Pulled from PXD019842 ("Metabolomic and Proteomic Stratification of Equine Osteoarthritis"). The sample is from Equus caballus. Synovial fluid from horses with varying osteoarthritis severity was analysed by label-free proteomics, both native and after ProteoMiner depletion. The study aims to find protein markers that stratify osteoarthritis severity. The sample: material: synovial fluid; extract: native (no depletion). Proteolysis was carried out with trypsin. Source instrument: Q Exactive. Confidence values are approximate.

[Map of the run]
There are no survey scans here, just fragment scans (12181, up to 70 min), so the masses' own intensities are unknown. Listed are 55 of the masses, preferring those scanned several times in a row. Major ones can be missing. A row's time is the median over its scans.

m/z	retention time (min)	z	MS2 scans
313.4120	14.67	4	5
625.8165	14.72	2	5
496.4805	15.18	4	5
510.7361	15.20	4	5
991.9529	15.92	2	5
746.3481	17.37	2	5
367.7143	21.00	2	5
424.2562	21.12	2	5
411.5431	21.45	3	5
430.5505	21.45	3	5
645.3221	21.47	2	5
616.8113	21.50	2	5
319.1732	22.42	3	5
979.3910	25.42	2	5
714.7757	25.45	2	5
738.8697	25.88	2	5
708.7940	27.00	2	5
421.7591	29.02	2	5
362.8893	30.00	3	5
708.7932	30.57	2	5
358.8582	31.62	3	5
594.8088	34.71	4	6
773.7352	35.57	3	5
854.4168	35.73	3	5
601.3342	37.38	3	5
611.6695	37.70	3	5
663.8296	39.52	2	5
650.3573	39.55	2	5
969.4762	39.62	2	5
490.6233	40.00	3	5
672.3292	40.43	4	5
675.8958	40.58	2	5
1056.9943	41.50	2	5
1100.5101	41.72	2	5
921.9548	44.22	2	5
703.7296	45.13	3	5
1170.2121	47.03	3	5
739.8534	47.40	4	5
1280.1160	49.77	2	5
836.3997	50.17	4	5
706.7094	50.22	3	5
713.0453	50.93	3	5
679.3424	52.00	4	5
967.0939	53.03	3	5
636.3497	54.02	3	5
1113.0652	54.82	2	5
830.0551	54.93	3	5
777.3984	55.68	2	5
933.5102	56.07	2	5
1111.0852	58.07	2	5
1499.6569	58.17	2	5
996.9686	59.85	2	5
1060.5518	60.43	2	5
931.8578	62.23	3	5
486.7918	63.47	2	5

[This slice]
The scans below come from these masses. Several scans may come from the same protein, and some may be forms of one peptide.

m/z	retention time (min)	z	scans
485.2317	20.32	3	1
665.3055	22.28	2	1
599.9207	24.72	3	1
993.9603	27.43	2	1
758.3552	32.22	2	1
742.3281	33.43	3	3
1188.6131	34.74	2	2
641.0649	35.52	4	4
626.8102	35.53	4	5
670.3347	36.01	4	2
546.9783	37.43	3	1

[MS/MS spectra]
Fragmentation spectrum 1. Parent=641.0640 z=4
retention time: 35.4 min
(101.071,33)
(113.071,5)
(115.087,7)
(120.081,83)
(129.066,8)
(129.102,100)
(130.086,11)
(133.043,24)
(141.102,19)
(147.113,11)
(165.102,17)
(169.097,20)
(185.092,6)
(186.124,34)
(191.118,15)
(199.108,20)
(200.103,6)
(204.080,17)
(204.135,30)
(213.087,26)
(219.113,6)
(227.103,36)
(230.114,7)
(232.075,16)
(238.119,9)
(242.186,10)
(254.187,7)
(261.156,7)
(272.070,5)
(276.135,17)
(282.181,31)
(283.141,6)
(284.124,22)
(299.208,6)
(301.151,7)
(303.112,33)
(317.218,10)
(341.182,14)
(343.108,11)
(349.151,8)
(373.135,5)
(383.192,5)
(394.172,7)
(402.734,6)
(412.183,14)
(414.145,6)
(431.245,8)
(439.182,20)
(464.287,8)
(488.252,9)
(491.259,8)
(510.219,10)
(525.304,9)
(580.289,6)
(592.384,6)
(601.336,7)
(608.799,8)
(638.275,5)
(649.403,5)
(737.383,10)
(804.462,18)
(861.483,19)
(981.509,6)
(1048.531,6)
Putative IDs: unknown

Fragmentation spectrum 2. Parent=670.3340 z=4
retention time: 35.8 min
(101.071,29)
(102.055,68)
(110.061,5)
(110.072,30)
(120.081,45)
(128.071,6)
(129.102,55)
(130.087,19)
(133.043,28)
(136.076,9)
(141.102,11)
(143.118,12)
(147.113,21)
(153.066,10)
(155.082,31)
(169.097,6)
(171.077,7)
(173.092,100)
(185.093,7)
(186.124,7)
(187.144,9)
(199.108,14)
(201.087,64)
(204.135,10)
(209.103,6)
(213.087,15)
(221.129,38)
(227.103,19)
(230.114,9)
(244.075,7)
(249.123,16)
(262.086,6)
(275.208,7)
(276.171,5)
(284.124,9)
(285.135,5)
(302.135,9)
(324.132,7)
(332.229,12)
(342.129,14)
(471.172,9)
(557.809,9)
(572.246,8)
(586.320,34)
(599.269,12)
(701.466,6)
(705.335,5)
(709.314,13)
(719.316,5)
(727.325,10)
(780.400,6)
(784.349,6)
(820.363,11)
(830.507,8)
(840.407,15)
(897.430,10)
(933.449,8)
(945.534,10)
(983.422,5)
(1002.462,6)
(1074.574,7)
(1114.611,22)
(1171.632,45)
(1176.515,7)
Putative IDs:
1. AETFTFHADIC[Carbamidomethyl]TLPEDEKQIK[Carbamidomethyl]K: 20%
2. AETFTFHADIC[Carbamidomethyl]TLPEDEK[Carbamidomethyl]QIKK: 20%
These differ only in where the modification sits.
Fragment matches, assuming the first: immonium Q (101.071) | immonium E (102.055) | immonium H (110.072) | immonium F (120.081) | y1-18 (129.102) | y1-17 (130.087) | immonium C(cam) (133.043) | y1 (147.113) | a2 (173.092) | b2 (201.087) | b3-18 (284.124) | b3 (302.135) | int. HAD (324.132) | y2 (332.229) | int. PED (342.129) | int. PEDE (471.172) | y9^2 (586.320) | int. PEDEK (599.269) | y5 (701.466) | int. PEDEKQ (727.325) | y6 (830.507) | y7 (945.534) | y8 (1074.574) | y9 (1171.632)

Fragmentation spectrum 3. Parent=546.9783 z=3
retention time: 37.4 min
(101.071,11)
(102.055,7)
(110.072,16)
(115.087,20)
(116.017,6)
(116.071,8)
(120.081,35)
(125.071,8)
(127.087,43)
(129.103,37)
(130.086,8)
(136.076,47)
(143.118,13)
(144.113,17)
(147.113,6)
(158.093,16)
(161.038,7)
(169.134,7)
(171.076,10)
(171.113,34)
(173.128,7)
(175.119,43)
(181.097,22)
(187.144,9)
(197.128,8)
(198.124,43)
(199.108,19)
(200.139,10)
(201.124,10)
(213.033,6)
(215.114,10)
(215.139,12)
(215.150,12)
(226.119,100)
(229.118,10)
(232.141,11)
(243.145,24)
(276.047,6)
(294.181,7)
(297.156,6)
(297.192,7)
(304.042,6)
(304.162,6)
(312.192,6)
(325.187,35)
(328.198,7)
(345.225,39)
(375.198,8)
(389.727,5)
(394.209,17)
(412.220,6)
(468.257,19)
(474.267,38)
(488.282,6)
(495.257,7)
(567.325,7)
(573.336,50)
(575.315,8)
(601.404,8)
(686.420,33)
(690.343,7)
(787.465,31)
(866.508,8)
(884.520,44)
Putative IDs:
1. [Carbamyl]-KAPQVSTPTLVEIGR: 60%
2. K[Carbamyl]APQVSTPTLVEIGR: 10%
These differ only in where the modification sits.
Fragment matches, assuming the first: immonium Q (101.071) | immonium E (102.055) | int. IG-28 (143.118) | a1 (144.113) | y1-17 (158.093) | int. IG (171.113) | y1 (175.119) | int. TP-18 (181.097) | int. TL-28 (187.144) | int. TL-18 (197.128) | int. TP (199.108) | int. VE-28 (201.124) | y2-17 (215.114) | int. TL (215.139) | a2 (215.150) | b2-17 (226.119) | int. VE (229.118) | y2 (232.141) | b2 (243.145) | int. PTL-18 (294.181) | int. APQ (297.156) | int. PTL (312.192) | int. PQV (325.187) | y3-17 (328.198) | y3 (345.225) | int. PQVS (412.220) | b4 (468.257) | y4 (474.267) | b5 (567.325) | y5 (573.336) | y6 (686.420) | y7 (787.465) | y8-18 (866.508) | y8 (884.520)

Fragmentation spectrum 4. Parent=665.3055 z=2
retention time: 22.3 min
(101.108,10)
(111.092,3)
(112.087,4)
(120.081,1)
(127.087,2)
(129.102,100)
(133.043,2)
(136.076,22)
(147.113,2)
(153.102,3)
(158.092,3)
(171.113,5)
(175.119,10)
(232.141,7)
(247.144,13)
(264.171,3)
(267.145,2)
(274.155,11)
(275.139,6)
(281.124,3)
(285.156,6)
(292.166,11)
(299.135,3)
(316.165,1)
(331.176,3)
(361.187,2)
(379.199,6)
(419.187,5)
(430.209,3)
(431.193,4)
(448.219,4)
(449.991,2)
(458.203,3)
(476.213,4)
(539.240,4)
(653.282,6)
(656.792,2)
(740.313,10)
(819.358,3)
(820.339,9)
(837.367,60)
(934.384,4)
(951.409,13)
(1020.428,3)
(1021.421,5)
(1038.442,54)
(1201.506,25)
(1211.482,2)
Putative IDs:
1. KYSNPSNC[Carbamidomethyl]FGR: 99%
Fragment matches: a1 (101.108) | immonium R-17 (112.087) | immonium F (120.081) | immonium C(cam) (133.043) | immonium Y (136.076) | y1-17 (158.092) | y1 (175.119) | y2 (232.141) | a2 (264.171) | b2-18 (274.155) | b2-17 (275.139) | int. SNP-18 (281.124) | b2 (292.166) | int. SNP (299.135) | b3-18 (361.187) | b3 (379.199) | y7^2 (419.187) | y8^2 (476.213) | y4 (539.240) | y5 (653.282) | precursor-17^2 (656.792) | y6 (740.313) | y7-18 (819.358) | y7-17 (820.339) | y7 (837.367) | y9-18 (1020.428) | y9-17 (1021.421) | y9 (1038.442) | y10 (1201.506)

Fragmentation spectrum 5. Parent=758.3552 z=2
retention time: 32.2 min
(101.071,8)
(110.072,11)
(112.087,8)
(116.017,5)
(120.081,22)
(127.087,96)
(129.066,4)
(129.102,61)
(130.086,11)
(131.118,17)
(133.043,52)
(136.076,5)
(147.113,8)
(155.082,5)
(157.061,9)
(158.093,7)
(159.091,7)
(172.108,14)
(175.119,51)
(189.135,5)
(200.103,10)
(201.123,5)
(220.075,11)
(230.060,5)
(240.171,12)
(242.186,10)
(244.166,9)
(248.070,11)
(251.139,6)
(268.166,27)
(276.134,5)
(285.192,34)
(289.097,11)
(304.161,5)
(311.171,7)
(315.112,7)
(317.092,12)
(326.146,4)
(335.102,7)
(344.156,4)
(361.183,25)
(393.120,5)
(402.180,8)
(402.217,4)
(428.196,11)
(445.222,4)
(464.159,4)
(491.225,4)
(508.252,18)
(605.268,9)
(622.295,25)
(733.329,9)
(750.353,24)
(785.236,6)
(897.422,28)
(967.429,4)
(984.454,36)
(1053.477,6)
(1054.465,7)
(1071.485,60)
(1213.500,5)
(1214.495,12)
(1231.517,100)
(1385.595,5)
Putative IDs:
1. [Carbamyl]-LKC[Carbamidomethyl]SSFQNFGER: 80%
2. LK[Carbamyl]C[Carbamidomethyl]SSFQNFGER: 5%
These differ only in where the modification sits.
Fragment matches, assuming the first: immonium Q (101.071) | immonium R-17 (112.087) | immonium F (120.081) | a1 (129.102) | immonium C(cam) (133.043) | y1-17 (158.093) | y1 (175.119) | int. C[Carbamidomethyl]S-28 (220.075) | int. C[Carbamidomethyl]S-18 (230.060) | int. C[Carbamidomethyl]S (248.070) | b2-17 (268.166) | int. FQ (276.134) | b2 (285.192) | y2 (304.161) | int. C[Carbamidomethyl]SS-18 (317.092) | int. C[Carbamidomethyl]SS (335.102) | y3-17 (344.156) | y3 (361.183) | b3-17 (428.196) | b3 (445.222) | y4-17 (491.225) | y4 (508.252) | y5-17 (605.268) | y5 (622.295) | y6-17 (733.329) | y6 (750.353) | y7 (897.422) | y8-17 (967.429) | y8 (984.454) | y9-18 (1053.477) | y9-17 (1054.465) | y9 (1071.485) | y10-18 (1213.500) | y10-17 (1214.495) | y10 (1231.517)

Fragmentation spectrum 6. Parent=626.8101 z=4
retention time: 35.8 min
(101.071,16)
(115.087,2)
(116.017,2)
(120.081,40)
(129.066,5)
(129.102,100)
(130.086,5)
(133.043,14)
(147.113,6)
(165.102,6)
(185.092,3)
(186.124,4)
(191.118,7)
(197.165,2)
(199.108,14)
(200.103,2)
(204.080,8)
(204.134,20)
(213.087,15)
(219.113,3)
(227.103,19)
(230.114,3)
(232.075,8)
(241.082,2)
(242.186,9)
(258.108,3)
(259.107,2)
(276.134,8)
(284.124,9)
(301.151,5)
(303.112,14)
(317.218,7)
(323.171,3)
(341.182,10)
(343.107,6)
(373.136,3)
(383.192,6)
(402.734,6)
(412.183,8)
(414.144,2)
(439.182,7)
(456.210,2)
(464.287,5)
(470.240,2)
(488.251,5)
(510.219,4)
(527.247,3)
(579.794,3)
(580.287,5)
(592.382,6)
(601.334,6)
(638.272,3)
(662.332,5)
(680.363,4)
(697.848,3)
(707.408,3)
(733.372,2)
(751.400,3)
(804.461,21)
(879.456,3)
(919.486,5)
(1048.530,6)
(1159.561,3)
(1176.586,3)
Putative IDs:
1. LKPEPDAQC[Carbamidomethyl]AAFQEDPDKFLGK: 99%
Fragment matches: immonium Q (101.071) | immonium F (120.081) | y1-18 (129.102) | y1-17 (130.086) | immonium C(cam) (133.043) | y1 (147.113) | y2-18 (186.124) | y2 (204.134) | b2 (242.186) | int. PDA (284.124) | int. C[Carbamidomethyl]AA (303.112) | y3 (317.218) | int. PDK (341.182) | int. QED (373.136) | y7^2 (402.734) | int. PDAQ (412.183) | int. PEPD (439.182) | int. DPDK (456.210) | y4 (464.287) | int. PDKF (488.251) | int. PEPDA (510.219) | y10-18^2 (579.794) | y10-17^2 (580.287) | y5 (592.382) | int. PDKFL (601.334) | y11^2 (662.332) | b6 (680.363) | y12^2 (697.848) | y6 (707.408) | y13^2 (733.372) | b7 (751.400) | y7 (804.461) | b8 (879.456) | y8 (919.486) | y9 (1048.530) | y10-17 (1159.561) | y10 (1176.586)

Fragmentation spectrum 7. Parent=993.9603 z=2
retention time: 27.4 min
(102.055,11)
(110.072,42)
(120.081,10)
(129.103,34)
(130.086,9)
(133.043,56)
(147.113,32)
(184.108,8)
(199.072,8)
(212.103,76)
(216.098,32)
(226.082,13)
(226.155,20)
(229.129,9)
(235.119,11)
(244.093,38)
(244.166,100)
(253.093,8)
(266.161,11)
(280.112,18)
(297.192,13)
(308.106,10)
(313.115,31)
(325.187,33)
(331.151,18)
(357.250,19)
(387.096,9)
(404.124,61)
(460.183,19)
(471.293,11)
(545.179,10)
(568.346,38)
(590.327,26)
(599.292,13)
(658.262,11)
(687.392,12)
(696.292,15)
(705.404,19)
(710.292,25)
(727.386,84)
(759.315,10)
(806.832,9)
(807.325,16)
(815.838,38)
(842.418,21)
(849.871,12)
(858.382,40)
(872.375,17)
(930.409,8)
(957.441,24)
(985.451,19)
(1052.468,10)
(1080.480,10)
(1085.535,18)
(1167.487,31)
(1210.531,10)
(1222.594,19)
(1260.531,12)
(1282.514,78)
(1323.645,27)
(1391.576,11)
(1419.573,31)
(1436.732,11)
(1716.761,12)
Putative IDs:
1. NEC[Carbamidomethyl]FLTHKDDHPNLPK, carrying a sodium ion in place of a proton (+21.982 Da) at an undetermined site: 90%
Fragment matches: immonium E (102.055) | immonium H (110.072) | immonium F (120.081) | y1-18 (129.103) | y1-17 (130.086) | immonium C(cam) (133.043) | y1 (147.113) | int. PN-28 (184.108) | int. PN (212.103) | a2 (216.098) | b2-18 (226.082) | y2-18 (226.155) | int. HP (235.119) | b2 (244.093) | y2 (244.166) | int. DH (253.093) | int. HK (266.161) | int. C[Carbamidomethyl]F-28 (280.112) | int. C[Carbamidomethyl]F (308.106) | int. PNL (325.187) | y3 (357.250) | b3-17 (387.096) | b3 (404.124) | y4 (471.293) | y5 (568.346) | y6 (705.404) | b11^2 (710.292) | b13-18^2 (806.832) | b13-17^2 (807.325) | b13^2 (815.838) | b14^2 (872.375) | y8 (957.441) | precursor-17^2 (985.451) | y9 (1085.535) | b9 (1167.487) | y10 (1222.594) | b10 (1282.514) | y11 (1323.645) | a11 (1391.576) | b11 (1419.573) | y12 (1436.732)

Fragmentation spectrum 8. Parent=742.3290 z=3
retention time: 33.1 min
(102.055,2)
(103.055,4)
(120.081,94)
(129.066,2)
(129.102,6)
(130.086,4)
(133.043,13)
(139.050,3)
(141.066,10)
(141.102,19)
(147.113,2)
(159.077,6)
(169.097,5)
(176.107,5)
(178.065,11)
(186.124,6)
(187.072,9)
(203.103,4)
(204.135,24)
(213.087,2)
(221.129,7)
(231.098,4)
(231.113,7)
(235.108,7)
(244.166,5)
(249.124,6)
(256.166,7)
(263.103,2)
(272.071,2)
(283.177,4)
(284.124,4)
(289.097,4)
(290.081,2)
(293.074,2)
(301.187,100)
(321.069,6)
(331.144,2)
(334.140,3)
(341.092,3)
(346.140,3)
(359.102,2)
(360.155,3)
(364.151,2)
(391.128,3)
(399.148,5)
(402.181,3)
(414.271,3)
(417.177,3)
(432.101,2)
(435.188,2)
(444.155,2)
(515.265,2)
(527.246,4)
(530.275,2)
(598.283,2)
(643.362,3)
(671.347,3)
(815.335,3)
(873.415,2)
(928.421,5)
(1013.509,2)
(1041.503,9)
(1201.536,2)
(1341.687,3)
Putative IDs:
1. ADFTEC[Carbamidomethyl]C[Carbamidomethyl]PADDKAGC[Carbamidomethyl]LIPK[Carbamidomethyl]: 30%
Fragment matches: immonium E (102.055) | immonium F (120.081) | int. AG (129.066) | immonium C(cam) (133.043) | int. PA-28 (141.102) | a2 (159.077) | int. PA (169.097) | y1-18 (186.124) | b2 (187.072) | int. TE-28 (203.103) | y1 (204.135) | int. TE-18 (213.087) | int. FT-28 (221.129) | int. TE (231.098) | int. FT-18 (231.113) | int. DF-28 (235.108) | int. FT (249.124) | int. DF (263.103) | int. EC[Carbamidomethyl]-18 (272.071) | y2-18 (283.177) | int. PAD (284.124) | int. AGC[Carbamidomethyl] (289.097) | int. EC[Carbamidomethyl] (290.081) | int. C[Carbamidomethyl]C[Carbamidomethyl]-28 (293.074) | y2 (301.187) | int. C[Carbamidomethyl]C[Carbamidomethyl] (321.069) | int. GC[Carbamidomethyl]L (331.144) | b3 (334.140) | int. DFT-18 (346.140) | int. DFT (364.151) | int. TEC[Carbamidomethyl] (391.128) | int. PADD (399.148) | int. AGC[Carbamidomethyl]L (402.181) | y3 (414.271) | b4-18 (417.177) | b4 (435.188) | int. C[Carbamidomethyl]PAD (444.155) | int. PADDK (527.246) | int. PADDKA (598.283) | y12^2 (671.347) | y12 (1341.687)

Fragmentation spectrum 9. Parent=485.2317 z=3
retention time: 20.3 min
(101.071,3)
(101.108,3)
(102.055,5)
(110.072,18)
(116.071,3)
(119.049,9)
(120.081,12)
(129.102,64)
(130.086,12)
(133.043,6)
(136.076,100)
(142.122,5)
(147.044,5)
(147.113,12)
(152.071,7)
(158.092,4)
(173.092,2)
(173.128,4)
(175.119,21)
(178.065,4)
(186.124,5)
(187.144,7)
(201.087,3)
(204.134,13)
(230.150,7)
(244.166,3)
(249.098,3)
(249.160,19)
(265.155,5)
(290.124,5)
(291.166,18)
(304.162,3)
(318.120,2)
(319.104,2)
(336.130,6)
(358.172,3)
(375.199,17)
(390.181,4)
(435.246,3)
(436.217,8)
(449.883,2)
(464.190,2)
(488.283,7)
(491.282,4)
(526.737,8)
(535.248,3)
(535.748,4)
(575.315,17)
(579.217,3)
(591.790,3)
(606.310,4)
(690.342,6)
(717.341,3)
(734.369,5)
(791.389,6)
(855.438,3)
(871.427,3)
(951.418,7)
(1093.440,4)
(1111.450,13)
Putative IDs:
1. ITKC[Carbamidomethyl]C[Carbamidomethyl]TDSLAER: 99%
Fragment matches: immonium K (101.108) | immonium E (102.055) | immonium C(cam) (133.043) | y1-17 (158.092) | y1 (175.119) | a2 (187.144) | y2 (304.162) | y3-17 (358.172) | y3 (375.199) | int. TKC[Carbamidomethyl] (390.181) | y4 (488.283) | y5 (575.315) | y6 (690.342) | y7 (791.389) | y8 (951.418) | y9-18 (1093.440) | y9 (1111.450)

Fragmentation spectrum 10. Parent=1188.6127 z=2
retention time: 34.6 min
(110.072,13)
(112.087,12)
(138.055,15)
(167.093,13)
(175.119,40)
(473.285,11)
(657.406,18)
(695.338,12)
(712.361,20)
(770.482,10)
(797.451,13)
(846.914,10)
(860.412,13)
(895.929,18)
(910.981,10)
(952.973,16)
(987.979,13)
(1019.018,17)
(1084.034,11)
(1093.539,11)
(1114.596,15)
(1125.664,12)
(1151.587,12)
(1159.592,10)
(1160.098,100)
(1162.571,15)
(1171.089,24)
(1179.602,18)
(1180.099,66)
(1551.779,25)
Putative IDs:
1. LPESERLPC[Carbamidomethyl]SENH[Carbamidomethyl]LALALNR: 55%
2. LPESERLPC[Carbamidomethyl]SE[Carbamidomethyl]NHLALALNR: 15%
These differ only in where the modification sits.
Fragment matches, assuming the first: immonium H (110.072) | immonium R-17 (112.087) | y1 (175.119) | y4 (473.285) | y6 (657.406) | b6-17 (695.338) | b6 (712.361) | y7 (770.482) | b14^2 (860.412) | b15^2 (895.929) | y15^2 (910.981) | b17^2 (987.979) | y17^2 (1019.018) | precursor-18^2 (1179.602) | precursor-17^2 (1180.099) | y13 (1551.779)

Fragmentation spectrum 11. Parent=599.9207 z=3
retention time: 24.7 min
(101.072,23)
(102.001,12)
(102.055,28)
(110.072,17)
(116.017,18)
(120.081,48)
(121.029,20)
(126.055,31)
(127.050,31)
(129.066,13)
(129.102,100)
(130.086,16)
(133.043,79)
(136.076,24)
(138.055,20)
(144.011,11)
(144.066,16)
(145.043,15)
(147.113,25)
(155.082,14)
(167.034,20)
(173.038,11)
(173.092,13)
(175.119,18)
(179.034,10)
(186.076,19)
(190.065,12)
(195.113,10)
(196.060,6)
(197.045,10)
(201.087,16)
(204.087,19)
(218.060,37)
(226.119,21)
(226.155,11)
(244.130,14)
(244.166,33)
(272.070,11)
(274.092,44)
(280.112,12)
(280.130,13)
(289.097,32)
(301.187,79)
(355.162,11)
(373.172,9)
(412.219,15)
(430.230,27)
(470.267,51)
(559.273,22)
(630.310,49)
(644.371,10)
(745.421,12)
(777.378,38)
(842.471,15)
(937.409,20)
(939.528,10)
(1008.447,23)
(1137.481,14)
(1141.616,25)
Putative IDs:
1. C[Carbamidomethyl]GAEDKEAC[Carbamidomethyl]FAEEGPK: 99%
Fragment matches: int. GA-28 (101.072) | immonium E (102.055) | immonium F (120.081) | int. GA (129.066) | y1-18 (129.102) | y1-17 (130.086) | a1 (133.043) | y1 (147.113) | int. GP (155.082) | int. AE-28 (173.092) | a2 (190.065) | int. AE (201.087) | b2 (218.060) | y2-18 (226.155) | int. DK (244.130) | y2 (244.166) | b3 (289.097) | y3 (301.187) | int. EDK-18 (355.162) | int. EDK (373.172) | y4-18 (412.219) | y4 (430.230) | y5 (559.273) | y6 (630.310) | y7 (777.378) | y8 (937.409) | y9 (1008.447) | y10 (1137.481)

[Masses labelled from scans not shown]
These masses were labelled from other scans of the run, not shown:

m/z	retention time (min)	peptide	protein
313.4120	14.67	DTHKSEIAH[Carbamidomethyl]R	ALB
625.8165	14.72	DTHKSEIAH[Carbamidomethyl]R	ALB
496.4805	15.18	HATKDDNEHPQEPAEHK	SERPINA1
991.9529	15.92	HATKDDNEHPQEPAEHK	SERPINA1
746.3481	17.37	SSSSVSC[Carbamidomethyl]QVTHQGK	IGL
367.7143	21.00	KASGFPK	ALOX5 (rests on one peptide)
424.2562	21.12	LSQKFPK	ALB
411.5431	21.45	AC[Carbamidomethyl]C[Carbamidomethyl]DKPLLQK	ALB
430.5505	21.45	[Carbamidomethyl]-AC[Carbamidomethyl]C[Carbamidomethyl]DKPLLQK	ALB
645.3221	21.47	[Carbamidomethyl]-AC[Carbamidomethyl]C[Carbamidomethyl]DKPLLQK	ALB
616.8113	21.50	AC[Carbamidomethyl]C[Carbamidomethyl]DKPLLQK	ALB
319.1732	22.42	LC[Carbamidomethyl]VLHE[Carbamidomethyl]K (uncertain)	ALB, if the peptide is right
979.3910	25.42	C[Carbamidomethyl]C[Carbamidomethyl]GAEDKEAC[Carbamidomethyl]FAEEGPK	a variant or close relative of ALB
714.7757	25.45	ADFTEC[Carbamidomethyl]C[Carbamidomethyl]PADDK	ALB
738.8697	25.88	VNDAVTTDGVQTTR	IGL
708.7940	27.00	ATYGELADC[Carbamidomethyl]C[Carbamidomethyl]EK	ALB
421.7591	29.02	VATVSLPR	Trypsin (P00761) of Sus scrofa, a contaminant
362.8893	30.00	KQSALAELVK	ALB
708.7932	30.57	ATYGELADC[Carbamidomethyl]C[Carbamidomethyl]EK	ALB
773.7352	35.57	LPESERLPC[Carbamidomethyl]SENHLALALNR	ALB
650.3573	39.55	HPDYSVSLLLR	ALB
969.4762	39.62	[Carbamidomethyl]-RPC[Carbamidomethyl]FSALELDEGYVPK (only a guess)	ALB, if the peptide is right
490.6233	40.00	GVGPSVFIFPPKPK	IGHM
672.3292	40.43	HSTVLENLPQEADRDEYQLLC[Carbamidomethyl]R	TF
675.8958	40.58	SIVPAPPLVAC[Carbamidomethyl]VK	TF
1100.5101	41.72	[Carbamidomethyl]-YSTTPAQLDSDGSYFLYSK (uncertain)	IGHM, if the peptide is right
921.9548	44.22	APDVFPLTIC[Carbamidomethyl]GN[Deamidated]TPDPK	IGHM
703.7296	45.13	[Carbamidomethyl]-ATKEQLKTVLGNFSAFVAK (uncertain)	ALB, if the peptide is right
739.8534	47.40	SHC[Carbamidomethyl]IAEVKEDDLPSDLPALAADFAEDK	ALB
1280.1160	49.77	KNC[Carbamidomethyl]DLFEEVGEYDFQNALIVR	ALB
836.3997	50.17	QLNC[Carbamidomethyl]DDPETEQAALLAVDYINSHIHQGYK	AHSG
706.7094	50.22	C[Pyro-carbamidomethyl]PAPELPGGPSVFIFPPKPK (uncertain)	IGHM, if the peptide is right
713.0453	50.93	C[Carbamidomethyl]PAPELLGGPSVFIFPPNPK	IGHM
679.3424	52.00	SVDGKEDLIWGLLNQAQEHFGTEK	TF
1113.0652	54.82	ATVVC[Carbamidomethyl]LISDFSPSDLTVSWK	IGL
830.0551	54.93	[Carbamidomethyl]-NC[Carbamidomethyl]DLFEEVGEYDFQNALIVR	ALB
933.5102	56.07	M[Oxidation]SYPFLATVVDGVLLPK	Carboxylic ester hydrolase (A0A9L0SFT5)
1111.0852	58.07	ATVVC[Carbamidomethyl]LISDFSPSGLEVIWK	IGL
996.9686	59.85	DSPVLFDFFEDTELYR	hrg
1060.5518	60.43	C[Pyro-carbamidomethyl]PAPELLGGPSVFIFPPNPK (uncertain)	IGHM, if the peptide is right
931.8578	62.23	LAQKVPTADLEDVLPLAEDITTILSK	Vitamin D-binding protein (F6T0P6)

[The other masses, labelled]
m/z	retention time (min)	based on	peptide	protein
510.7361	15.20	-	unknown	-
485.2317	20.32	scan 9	ITKC[Carbamidomethyl]C[Carbamidomethyl]TDSLAER	ALB
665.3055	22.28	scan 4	KYSNPSNC[Carbamidomethyl]FGR	A2M
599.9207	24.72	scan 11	C[Carbamidomethyl]GAEDKEAC[Carbamidomethyl]FAEEGPK	a variant or close relative of ALB
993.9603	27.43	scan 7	NEC[Carbamidomethyl]FLTHKDDHPNLPK with a sodium ion in place of a proton (+21.982 Da) (unlocalised)	ALB
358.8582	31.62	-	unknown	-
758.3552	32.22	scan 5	[Carbamyl]-LKC[Carbamidomethyl]SSFQNFGER (site uncertain)	ALB
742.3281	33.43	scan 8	ADFTEC[Carbamidomethyl]C[Carbamidomethyl]PADDKAGC[Carbamidomethyl]LIPK[Carbamidomethyl] (only a guess)	a variant or close relative of ALB, if the peptide is right
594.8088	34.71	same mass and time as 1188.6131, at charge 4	LPESERLPC[Carbamidomethyl]SENH[Carbamidomethyl]LALALNR (uncertain)	ALB, if the peptide is right
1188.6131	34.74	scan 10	LPESERLPC[Carbamidomethyl]SENH[Carbamidomethyl]LALALNR (uncertain)	ALB, if the peptide is right
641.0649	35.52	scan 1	unknown	-
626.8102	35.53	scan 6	LKPEPDAQC[Carbamidomethyl]AAFQEDPDKFLGK	ALB
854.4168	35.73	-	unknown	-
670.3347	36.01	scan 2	AETFTFHADIC[Carbamidomethyl]TLPEDEKQIK[Carbamidomethyl]K (only a guess)	ALB, if the peptide is right
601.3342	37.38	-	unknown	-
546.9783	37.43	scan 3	[Carbamyl]-KAPQVSTPTLVEIGR (uncertain)	ALB, if the peptide is right
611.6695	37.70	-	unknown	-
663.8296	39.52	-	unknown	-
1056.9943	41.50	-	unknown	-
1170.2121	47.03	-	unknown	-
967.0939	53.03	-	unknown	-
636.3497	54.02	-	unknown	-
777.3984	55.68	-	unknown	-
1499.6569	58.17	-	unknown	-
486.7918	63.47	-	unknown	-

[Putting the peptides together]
- Scans 5, 6, 7, 9 and 11: 5 peptides of Albumin (ALB, P35747) or of its close relatives. Scans 2, 3, 8 and 10 may belong here too.